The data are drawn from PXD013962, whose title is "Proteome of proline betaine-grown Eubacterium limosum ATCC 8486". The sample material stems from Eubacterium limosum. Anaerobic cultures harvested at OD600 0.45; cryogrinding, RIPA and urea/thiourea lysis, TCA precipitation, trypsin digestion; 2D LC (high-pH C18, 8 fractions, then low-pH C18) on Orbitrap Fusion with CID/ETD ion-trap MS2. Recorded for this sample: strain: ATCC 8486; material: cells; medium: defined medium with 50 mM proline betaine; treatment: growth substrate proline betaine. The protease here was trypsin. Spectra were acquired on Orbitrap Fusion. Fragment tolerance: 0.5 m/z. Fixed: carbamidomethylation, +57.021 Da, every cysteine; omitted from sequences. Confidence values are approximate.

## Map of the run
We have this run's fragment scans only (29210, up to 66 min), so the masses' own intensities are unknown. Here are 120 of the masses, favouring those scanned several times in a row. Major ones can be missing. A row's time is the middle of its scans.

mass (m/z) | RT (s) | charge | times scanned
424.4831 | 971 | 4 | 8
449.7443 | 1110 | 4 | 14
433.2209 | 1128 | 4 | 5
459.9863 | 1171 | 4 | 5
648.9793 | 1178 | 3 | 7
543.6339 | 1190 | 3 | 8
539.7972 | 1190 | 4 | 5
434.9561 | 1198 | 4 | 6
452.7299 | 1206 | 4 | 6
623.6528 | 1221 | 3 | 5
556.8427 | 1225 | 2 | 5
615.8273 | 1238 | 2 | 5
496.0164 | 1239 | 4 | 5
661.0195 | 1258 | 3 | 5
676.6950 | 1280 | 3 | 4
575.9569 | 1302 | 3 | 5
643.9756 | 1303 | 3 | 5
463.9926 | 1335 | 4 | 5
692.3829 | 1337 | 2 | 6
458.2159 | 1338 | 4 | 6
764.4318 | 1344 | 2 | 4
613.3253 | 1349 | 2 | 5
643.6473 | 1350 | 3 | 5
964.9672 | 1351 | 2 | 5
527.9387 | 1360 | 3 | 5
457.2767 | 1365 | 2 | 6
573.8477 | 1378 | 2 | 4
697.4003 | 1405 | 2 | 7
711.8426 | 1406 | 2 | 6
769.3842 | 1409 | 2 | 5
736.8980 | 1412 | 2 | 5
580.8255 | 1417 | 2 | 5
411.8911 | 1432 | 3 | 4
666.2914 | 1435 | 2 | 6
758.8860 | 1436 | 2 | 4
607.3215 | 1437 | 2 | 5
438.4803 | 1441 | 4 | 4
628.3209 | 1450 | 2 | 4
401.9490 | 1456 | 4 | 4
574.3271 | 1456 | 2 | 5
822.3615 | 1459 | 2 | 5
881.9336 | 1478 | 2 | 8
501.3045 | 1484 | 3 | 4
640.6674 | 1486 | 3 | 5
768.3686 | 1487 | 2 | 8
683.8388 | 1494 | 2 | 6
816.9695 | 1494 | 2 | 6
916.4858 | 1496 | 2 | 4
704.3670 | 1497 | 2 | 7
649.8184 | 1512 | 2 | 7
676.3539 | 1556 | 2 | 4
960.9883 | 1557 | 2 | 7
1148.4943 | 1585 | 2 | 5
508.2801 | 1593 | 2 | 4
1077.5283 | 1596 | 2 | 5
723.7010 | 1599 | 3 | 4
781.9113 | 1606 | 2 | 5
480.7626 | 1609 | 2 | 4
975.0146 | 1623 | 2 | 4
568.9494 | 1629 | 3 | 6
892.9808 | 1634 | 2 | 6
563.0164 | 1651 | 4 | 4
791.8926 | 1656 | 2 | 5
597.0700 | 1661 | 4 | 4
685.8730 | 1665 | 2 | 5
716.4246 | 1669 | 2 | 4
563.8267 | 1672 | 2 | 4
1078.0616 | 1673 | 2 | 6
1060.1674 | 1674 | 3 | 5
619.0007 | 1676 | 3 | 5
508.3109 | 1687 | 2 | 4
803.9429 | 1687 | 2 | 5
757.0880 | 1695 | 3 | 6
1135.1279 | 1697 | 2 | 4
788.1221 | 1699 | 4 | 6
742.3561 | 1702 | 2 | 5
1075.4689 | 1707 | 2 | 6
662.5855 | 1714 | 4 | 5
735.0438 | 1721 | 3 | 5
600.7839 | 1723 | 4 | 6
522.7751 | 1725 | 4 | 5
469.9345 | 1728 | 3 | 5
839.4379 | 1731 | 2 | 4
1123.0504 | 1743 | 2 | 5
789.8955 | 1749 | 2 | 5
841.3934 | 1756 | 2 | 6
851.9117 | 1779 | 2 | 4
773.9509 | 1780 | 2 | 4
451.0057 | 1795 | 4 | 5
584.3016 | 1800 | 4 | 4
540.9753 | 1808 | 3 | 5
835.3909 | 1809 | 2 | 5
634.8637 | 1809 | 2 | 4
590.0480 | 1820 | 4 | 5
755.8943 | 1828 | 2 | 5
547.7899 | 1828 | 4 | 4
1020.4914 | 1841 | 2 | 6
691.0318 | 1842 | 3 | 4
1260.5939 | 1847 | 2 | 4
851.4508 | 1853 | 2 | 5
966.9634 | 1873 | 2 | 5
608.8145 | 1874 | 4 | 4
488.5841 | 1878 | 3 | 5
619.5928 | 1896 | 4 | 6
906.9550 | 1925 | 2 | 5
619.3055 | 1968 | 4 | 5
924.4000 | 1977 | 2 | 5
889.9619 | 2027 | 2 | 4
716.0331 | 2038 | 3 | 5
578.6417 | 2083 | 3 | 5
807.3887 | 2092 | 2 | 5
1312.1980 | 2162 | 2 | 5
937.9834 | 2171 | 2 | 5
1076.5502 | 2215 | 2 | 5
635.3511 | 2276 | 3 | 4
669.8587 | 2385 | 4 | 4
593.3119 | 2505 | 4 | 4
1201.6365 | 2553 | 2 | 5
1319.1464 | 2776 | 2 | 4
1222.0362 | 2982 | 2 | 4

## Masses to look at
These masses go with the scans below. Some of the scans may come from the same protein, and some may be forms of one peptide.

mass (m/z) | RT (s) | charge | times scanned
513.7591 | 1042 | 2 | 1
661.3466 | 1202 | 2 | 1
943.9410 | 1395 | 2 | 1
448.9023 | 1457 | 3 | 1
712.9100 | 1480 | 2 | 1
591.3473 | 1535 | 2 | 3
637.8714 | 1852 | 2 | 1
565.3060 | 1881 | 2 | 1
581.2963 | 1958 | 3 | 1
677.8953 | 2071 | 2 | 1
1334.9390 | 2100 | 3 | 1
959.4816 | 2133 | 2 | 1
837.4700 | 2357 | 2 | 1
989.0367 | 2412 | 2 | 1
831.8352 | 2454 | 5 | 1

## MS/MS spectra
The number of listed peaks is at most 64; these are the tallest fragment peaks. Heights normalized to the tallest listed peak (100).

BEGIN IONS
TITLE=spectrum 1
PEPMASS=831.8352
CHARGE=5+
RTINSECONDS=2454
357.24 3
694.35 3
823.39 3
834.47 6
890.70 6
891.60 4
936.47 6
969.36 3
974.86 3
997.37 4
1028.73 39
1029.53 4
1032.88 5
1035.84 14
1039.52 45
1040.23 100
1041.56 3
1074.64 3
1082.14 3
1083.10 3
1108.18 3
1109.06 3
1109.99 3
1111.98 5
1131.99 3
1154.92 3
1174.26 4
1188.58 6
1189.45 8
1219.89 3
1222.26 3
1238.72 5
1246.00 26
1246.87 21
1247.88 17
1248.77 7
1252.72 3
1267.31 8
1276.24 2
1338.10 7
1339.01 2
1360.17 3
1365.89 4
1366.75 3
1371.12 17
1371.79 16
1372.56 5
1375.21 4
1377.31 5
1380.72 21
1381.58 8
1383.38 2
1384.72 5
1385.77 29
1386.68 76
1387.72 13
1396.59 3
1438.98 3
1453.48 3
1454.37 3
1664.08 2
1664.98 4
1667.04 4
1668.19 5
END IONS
Candidates: no reliable match

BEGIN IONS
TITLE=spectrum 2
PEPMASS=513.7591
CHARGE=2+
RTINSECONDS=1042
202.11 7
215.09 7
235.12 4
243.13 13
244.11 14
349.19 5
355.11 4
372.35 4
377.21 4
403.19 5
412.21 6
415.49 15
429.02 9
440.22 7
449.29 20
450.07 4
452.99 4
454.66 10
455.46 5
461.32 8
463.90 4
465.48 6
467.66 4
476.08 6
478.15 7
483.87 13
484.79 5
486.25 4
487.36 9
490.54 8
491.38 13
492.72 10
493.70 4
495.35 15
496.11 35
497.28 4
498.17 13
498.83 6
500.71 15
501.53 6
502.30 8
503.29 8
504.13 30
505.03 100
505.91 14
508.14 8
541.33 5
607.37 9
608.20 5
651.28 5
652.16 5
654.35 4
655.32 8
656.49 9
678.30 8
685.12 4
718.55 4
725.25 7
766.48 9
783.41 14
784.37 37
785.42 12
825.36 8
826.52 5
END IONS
Candidates:
#1 IEENPAEPK - very strong
Protein: Stage 0 sporulation protein A homolog (B2M23_14990, A0AAC9W3Y2)
Fragment annotation: {"a2": 215.09, "b2": 243.13, "y2": 244.11, "b3": 372.35, "b4": 486.25, "precursor-H2O++": 505.03, "y5": 541.33, "b6": 654.35, "y6": 655.32, "b7": 783.41, "y7": 784.37, "y7 isotope": 785.42}

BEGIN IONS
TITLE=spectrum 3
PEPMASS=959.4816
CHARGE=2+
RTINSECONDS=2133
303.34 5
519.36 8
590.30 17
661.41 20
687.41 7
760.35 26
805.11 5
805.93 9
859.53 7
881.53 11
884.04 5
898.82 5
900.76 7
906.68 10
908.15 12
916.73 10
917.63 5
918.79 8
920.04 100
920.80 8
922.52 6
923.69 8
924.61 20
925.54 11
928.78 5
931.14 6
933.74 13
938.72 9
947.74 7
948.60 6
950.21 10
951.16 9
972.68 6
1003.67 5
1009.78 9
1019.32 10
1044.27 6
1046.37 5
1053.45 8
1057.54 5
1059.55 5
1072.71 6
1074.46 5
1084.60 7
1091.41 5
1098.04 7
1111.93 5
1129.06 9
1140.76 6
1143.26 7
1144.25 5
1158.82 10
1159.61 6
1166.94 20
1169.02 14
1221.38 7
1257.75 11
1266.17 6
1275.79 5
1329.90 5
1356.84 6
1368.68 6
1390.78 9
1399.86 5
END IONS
Candidates:
#1 IETALDGMDLVVAATDQR - very strong
Protein: precorrin-2 dehydrogenase (PTZ04_11730, A0ABT5UPR7)
Fragment annotation: {"y2": 303.34, "y4": 519.36, "y5": 590.30, "y6": 661.41, "y7": 760.35, "y8": 859.53, "y9": 972.68, "b10": 1059.55, "b11-H2O": 1140.76, "b11": 1158.82, "b12": 1257.75, "y12": 1275.79, "y13": 1390.78, "b14": 1399.86}

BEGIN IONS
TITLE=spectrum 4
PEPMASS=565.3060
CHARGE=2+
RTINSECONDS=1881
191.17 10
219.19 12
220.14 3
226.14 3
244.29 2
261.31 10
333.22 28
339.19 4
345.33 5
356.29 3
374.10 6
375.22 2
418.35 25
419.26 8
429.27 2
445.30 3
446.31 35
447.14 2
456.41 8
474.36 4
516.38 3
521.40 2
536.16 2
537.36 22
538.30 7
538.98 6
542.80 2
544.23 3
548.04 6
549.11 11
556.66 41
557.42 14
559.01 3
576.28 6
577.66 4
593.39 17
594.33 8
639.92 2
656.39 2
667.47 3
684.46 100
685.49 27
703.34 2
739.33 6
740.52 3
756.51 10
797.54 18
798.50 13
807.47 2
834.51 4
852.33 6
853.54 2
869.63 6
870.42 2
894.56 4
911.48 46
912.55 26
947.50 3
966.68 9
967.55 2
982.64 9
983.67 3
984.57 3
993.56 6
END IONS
Candidates:
#1 FANIFYLNK - very strong
Protein: Transcriptional regulator (B2M23_08245, A0AAC9W2V0)
Fragment annotation: {"a2": 191.17, "b2": 219.19, "y2-NH3": 244.29, "y2": 261.31, "b3": 333.22, "y3-H2O": 356.29, "a4": 418.35, "b4-NH3": 429.27, "b4": 446.31, "b4 isotope": 447.14, "y7++": 456.41, "y4": 537.36, "y4 isotope": 538.30, "precursor-H2O++": 556.66, "b5-NH3": 576.28, "b5": 593.39, "b5 isotope": 594.33, "y5-NH3": 667.47, "y5": 684.46, "y5 isotope": 685.49, "b6-NH3": 739.33, "b6-NH3 isotope": 740.52, "b6": 756.51, "y6": 797.54, "b7": 869.63, "y7-NH3": 894.56, "y7": 911.48, "y7 isotope": 912.55, "y8": 982.64}

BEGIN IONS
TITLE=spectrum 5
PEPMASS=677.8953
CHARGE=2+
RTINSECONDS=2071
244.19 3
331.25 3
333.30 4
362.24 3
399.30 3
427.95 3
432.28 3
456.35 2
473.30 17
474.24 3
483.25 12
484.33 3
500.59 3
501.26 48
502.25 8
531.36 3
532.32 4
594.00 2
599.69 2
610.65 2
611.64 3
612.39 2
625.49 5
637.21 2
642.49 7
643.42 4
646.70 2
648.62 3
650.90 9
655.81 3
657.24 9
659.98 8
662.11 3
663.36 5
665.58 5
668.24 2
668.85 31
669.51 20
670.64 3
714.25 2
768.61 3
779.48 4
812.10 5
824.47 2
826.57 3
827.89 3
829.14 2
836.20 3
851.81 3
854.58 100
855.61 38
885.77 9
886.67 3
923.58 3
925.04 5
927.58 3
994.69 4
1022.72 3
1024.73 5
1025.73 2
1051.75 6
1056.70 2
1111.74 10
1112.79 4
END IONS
Candidates:
#1 GWSGIPIIVVSAR - very strong
Protein: Stage 0 sporulation protein A homolog (B2M23_14990, A0AAC9W3Y2)
Fragment annotation: {"b2": 244.19, "b3": 331.25, "y3": 333.30, "y4": 432.28, "a5": 473.30, "b5-H2O": 483.25, "b5": 501.26, "b5 isotope": 502.25, "y5": 531.36, "precursor-H2O++": 668.85, "b8": 824.47, "y8": 854.58, "y8 isotope": 855.61, "b9": 923.58, "a10": 994.69, "b10": 1022.72, "y10": 1024.73, "y10 isotope": 1025.73, "y11": 1111.74, "y11 isotope": 1112.79}

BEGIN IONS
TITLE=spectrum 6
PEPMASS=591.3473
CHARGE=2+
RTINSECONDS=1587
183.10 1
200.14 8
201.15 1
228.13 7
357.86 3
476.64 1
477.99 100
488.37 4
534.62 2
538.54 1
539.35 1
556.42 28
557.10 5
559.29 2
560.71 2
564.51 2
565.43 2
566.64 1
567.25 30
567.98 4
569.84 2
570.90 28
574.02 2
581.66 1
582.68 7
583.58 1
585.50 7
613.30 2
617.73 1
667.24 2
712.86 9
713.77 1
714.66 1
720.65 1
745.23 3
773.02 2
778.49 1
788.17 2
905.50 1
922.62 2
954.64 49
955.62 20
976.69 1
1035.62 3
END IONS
Candidates:
#1 NLPENQLLIK - very strong
Protein: Transcriptional regulator (B2M23_08245, A0AAC9W2V0)
Fragment annotation: {"a2": 200.14, "b2": 228.13, "y8++": 477.99, "y8": 954.64, "y8 isotope": 955.62, "b9": 1035.62}

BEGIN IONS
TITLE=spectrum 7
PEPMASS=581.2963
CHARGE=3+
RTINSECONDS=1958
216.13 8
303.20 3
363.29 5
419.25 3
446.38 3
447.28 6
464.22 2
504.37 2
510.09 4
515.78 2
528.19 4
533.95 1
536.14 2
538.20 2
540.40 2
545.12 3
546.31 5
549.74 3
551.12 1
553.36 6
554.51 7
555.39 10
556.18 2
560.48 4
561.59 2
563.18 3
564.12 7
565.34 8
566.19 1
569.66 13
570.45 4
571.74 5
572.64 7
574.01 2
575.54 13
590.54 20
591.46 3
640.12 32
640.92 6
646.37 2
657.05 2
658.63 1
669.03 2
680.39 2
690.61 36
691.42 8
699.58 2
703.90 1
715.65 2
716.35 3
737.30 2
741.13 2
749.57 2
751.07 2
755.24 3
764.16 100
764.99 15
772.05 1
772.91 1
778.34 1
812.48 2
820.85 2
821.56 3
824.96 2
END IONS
Candidates:
#1 TNFTVGDLTIDFDKR - very strong
Protein: Stage 0 sporulation protein A homolog (B2M23_14990, A0AAC9W3Y2)
Fragment annotation: {"b2": 216.13, "y2": 303.20, "b3": 363.29, "b5-NH3": 546.31, "b5": 563.18, "y4": 565.34, "y4 isotope": 566.19, "precursor-H2O+++": 575.54, "y10++": 590.54, "y11++": 640.12, "y5": 680.39, "y12++": 690.61, "y13++": 764.16}

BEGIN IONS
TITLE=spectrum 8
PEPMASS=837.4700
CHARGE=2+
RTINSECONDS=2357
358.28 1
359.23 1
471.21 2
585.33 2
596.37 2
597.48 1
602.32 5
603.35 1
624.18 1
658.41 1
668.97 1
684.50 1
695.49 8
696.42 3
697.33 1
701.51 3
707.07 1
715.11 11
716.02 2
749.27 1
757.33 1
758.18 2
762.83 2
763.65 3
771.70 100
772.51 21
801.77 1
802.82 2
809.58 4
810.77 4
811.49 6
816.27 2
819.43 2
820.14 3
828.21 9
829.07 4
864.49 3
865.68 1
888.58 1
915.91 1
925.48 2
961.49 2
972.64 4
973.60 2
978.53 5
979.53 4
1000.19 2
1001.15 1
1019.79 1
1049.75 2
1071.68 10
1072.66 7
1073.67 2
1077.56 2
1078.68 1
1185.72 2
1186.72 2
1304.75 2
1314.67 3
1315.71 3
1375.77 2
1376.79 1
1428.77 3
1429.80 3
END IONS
Candidates:
#1 LIAAGGLVNYVNENLI as its M+1 isotope - strong
Protein: 3-isopropylmalate dehydratase small subunit (leuD, A0AAC9QXT5)
Fragment annotation: {"y4-NH3": 471.21, "y5-NH3": 585.33, "b7": 596.37, "b7 isotope": 597.48, "y5": 602.32, "y5 isotope": 603.35, "b8": 695.49, "b8 isotope": 696.42, "y6": 701.51, "y14-H2O++ or b14++": 715.11, "y15-H2O++ or b15++": 771.70, "b9": 809.58, "precursor-H2O++": 828.21, "y7": 864.49, "y7 isotope": 865.68, "y8-NH3": 961.49, "b10": 972.64, "b10 isotope": 973.60, "y8": 978.53, "y8 isotope": 979.53, "b11": 1071.68, "b11 isotope": 1072.66, "b12": 1185.72, "b12 isotope": 1186.72, "b13": 1314.67, "b13 isotope": 1315.71, "y13": 1375.77, "y13 isotope": 1376.79, "y14-NH3": 1429.80}

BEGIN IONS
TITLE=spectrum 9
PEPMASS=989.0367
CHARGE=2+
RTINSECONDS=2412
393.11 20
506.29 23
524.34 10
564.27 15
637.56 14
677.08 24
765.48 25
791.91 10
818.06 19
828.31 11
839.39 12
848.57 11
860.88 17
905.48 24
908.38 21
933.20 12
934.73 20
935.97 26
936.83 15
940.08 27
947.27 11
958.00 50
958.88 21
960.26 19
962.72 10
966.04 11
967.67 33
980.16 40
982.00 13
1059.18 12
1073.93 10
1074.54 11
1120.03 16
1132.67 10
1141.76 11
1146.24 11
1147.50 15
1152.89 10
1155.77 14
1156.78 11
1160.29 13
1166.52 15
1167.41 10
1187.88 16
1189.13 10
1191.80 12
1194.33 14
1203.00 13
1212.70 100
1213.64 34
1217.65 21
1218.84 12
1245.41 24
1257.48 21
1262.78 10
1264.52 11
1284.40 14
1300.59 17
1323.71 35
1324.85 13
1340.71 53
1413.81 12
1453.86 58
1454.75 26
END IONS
Candidates:
#1 IPLTVIQGYSDILSSWGK - strong
Protein: histidine kinase (B2M23_15570, A0AAC9QWD0)
Fragment annotation: {"b5-H2O": 506.29, "b5": 524.34, "y5": 564.27, "b6": 637.56, "b7": 765.48, "y8": 905.48, "b9-H2O": 967.67, "precursor-H2O++": 980.16, "y10": 1155.77, "y10 isotope": 1156.78, "y11": 1212.70, "y11 isotope": 1213.64, "b12": 1300.59, "y12-NH3": 1323.71, "y12-NH3 isotope": 1324.85, "y12": 1340.71, "b13": 1413.81, "y13": 1453.86, "y13 isotope": 1454.75}

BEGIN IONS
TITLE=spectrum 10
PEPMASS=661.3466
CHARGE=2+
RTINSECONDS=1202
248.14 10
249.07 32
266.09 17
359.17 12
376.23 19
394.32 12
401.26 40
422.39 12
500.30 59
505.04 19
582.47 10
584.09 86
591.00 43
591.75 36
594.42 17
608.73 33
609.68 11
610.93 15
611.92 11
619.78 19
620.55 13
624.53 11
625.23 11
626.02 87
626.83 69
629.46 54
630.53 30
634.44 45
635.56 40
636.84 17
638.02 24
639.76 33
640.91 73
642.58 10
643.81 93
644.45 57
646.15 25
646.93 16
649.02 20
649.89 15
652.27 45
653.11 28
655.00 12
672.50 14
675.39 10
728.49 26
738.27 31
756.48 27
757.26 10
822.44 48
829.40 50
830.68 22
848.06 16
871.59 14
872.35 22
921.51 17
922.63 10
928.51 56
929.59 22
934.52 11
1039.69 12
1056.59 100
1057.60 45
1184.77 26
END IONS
Candidates:
#1 HQQVTVEVPER - very strong
Protein: Stage 0 sporulation protein A homolog (B2M23_14990, A0AAC9W3Y2)
Fragment annotation: {"b2-H2O": 248.14, "b2-NH3": 249.07, "b2": 266.09, "b3-H2O": 376.23, "b3": 394.32, "y3": 401.26, "y4": 500.30, "b5": 594.42, "y5": 629.46, "precursor-H2O++": 652.27, "b6-H2O": 675.39, "y6": 728.49, "b7": 822.44, "y7": 829.40, "b8": 921.51, "b8 isotope": 922.63, "y8": 928.51, "y8 isotope": 929.59, "y9": 1056.59, "y9 isotope": 1057.60, "y10": 1184.77}

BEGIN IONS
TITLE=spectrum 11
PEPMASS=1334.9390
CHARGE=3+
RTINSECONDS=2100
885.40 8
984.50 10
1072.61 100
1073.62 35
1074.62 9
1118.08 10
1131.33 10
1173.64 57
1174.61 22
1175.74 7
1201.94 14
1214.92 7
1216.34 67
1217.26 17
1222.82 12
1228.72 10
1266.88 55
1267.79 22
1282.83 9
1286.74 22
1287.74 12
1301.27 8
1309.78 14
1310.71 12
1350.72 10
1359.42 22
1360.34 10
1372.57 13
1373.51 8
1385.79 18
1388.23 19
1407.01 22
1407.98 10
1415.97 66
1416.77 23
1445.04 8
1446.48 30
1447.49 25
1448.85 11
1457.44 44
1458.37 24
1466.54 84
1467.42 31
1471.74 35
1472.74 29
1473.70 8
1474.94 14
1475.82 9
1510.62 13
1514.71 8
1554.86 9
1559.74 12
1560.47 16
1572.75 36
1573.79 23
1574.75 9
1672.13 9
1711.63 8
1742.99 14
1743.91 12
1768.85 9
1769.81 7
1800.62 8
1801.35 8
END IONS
Candidates:
#1 HCGNIFGVVEDSGVTPVCCGDPMEVLTPNTVDAAQEK - strong
Protein: Desulfoferrodoxin (B2M23_07390, A0AAC9QT20)
Fragment annotation: {"b8": 885.40, "b9": 984.50, "y10": 1072.61, "y20++": 1118.08, "b21++": 1131.33, "y11": 1173.64, "y11 isotope": 1174.61, "y22++": 1216.34, "b11": 1228.72, "y23++": 1266.88, "y12": 1286.74, "y12 isotope": 1287.74, "b24++": 1309.78, "b25++": 1359.42, "b13": 1372.57, "b13 isotope": 1373.51, "y13": 1385.79, "y26++": 1388.23, "b26++": 1415.97, "b27-H2O++": 1457.44, "b27++": 1466.54, "b14": 1471.74, "b14 isotope": 1472.74, "b15-H2O": 1554.86, "y29++": 1559.74, "b15": 1572.75, "b15 isotope": 1573.79, "b31++": 1672.13, "y32++": 1711.63, "y16": 1742.99, "y16 isotope": 1743.91, "b17": 1768.85, "b17 isotope": 1769.81, "b34++": 1800.62}

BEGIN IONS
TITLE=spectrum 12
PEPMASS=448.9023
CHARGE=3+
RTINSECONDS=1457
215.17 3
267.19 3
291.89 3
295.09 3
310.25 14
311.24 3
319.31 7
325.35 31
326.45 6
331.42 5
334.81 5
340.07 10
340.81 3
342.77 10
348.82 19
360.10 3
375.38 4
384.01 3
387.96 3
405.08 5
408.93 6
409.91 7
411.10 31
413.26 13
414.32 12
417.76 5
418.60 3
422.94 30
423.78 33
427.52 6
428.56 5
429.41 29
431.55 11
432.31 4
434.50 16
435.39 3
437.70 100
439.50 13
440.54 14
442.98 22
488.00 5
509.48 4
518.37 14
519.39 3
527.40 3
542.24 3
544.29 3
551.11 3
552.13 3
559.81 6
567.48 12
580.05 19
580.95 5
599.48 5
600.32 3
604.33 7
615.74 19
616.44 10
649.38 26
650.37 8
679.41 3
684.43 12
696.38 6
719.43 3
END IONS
Candidates:
#1 NPVHFTPIEYK - very strong
Protein: Stage 0 sporulation protein A homolog (B2M23_14990, A0AAC9W3Y2)
Fragment annotation: {"y2": 310.25, "y5++": 325.35, "b6++": 348.82, "y10+++": 411.10, "y3": 439.50, "precursor-H2O+++": 442.98, "y9++": 567.48, "y10++": 615.74, "y5": 649.38, "y5 isotope": 650.37, "b6": 696.38}

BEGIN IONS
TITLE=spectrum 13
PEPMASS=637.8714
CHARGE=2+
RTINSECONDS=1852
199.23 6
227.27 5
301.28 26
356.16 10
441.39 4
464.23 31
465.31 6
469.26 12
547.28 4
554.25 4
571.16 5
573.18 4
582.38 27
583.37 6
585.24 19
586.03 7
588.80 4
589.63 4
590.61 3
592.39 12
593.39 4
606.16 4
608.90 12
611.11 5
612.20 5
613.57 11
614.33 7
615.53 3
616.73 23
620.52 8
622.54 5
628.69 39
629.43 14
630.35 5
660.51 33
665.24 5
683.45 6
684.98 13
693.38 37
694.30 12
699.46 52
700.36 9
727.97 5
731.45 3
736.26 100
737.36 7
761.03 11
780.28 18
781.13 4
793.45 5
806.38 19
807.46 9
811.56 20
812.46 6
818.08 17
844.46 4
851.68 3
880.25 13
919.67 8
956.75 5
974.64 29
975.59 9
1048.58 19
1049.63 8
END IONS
Candidates:
#1 ILEILTQYPGK - very strong
Protein: Stage 0 sporulation protein A homolog (B2M23_14990, A0AAC9W3Y2)
Fragment annotation: {"a2": 199.23, "b2": 227.27, "y3": 301.28, "b3": 356.16, "a4": 441.39, "y4": 464.23, "y4 isotope": 465.31, "b4": 469.26, "b5": 582.38, "b5 isotope": 583.37, "y5": 592.39, "y5 isotope": 593.39, "precursor-H2O++": 628.69, "b6": 683.45, "y6": 693.38, "y6 isotope": 694.30, "b7-H2O": 793.45, "y7": 806.38, "y7 isotope": 807.46, "b7": 811.56, "b7 isotope": 812.46, "y8": 919.67, "b8": 974.64, "b8 isotope": 975.59, "y9": 1048.58, "y9 isotope": 1049.63}

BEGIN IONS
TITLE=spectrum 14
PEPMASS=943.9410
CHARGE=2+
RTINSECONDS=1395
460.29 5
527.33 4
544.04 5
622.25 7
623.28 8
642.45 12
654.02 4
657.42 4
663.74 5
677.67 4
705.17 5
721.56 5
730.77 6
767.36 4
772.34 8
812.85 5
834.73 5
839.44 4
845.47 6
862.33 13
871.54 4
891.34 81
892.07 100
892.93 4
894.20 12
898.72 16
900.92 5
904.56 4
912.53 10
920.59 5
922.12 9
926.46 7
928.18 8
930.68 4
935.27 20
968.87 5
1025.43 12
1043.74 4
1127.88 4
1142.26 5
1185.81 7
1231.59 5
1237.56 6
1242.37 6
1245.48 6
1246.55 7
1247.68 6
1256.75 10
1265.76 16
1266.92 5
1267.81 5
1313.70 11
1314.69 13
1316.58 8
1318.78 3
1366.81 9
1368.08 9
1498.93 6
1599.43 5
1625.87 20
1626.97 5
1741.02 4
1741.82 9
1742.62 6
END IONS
Candidates:
#1 RAETLAGYGCSVTCVDK - very strong
Protein: precorrin-2 dehydrogenase (PTZ04_11730, A0ABT5UPR7)
Fragment annotation: {"y5": 622.25, "y11++": 623.28, "b6": 642.45, "y6": 721.56, "b8-NH3": 845.47, "b8": 862.33, "precursor-H2O++": 935.27, "y9": 1025.43, "a12": 1237.56, "y11": 1245.48, "b12": 1265.76, "b12 isotope": 1266.92, "y12": 1316.58, "b13": 1366.81, "b15": 1625.87, "b15 isotope": 1626.97}

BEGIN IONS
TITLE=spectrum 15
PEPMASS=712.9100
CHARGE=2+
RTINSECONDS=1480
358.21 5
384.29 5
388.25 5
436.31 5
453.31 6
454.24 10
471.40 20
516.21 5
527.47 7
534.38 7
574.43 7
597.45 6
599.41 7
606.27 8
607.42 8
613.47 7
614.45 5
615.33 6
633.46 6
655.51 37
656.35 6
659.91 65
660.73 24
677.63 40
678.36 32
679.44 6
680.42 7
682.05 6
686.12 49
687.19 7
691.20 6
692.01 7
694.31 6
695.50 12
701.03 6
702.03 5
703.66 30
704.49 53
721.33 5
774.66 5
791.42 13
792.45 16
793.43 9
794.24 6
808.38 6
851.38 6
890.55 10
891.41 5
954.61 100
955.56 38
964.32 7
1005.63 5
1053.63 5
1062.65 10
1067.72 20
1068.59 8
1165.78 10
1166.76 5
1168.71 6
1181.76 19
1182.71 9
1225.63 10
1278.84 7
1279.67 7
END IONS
Against scan 6, the neutral mass is about 243.13 Da heavier. The peaks in common include scan 6's y8. Shifted by that mass: scan 6's b2 to 471.40 (b4 here), b9 to 1278.84 (b11 here).
Candidates:
#1 DKNLPENQLLIK - very strong
Protein: Transcriptional regulator (B2M23_08245, A0AAC9W2V0)
Fragment annotation: {"b3": 358.21, "b4-H2O": 453.31, "b4-NH3": 454.24, "b4": 471.40, "y9++": 534.38, "y5-NH3": 597.45, "y5": 614.45, "y11++": 655.51, "b6-NH3": 680.42, "y8": 954.61, "y8 isotope": 955.56, "y9": 1067.72, "y9 isotope": 1068.59, "b10": 1165.78, "b10 isotope": 1166.76, "y10": 1181.76, "y10 isotope": 1182.71, "b11": 1278.84, "b11 isotope": 1279.67}

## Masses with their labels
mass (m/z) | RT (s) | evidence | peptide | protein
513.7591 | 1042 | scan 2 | IEENPAEPK | Stage 0 sporulation protein A homolog (A0AAC9W3Y2)
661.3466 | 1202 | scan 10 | HQQVTVEVPER | Stage 0 sporulation protein A homolog (A0AAC9W3Y2)
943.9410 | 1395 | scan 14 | RAETLAGYGCSVTCVDK | precorrin-2 dehydrogenase (A0ABT5UPR7)
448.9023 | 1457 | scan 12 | NPVHFTPIEYK | Stage 0 sporulation protein A homolog (A0AAC9W3Y2)
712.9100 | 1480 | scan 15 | DKNLPENQLLIK | Transcriptional regulator (A0AAC9W2V0)
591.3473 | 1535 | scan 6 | NLPENQLLIK | Transcriptional regulator (A0AAC9W2V0)
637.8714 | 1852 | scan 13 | ILEILTQYPGK | Stage 0 sporulation protein A homolog (A0AAC9W3Y2)
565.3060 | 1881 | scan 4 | FANIFYLNK | Transcriptional regulator (A0AAC9W2V0)
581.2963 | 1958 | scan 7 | TNFTVGDLTIDFDKR | Stage 0 sporulation protein A homolog (A0AAC9W3Y2)
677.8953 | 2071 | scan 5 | GWSGIPIIVVSAR | Stage 0 sporulation protein A homolog (A0AAC9W3Y2)
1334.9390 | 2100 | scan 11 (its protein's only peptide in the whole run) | HCGNIFGVVEDSGVTPVCCGDPMEVLTPNTVDAAQEK | Desulfoferrodoxin (A0AAC9QT20) (rests on one peptide)
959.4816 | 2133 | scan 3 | IETALDGMDLVVAATDQR | precorrin-2 dehydrogenase (A0ABT5UPR7)
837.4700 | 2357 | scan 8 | LIAAGGLVNYVNENLI as its M+1 isotope | leuD
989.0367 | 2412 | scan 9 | IPLTVIQGYSDILSSWGK | histidine kinase (A0AAC9QWD0)
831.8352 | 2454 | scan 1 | not assigned | -

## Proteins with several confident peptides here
- Scans 2, 5, 7, 10, 12 and 13: 6 peptides of Stage 0 sporulation protein A homolog (B2M23_14990, A0AAC9W3Y2). These scans cover residues 72-84, 121-146, 153-174 and 207-215 of its 231 residues.
- Scans 3 and 14: 2 peptides of precorrin-2 dehydrogenase (PTZ04_11730, A0ABT5UPR7). These scans cover residues 26-42 and 63-80 of its 194 residues.
- Scans 4, 6 and 15: 3 peptides of Transcriptional regulator (B2M23_08245, A0AAC9W2V0). These scans cover residues 40-48 and 57-68 of its 139 residues.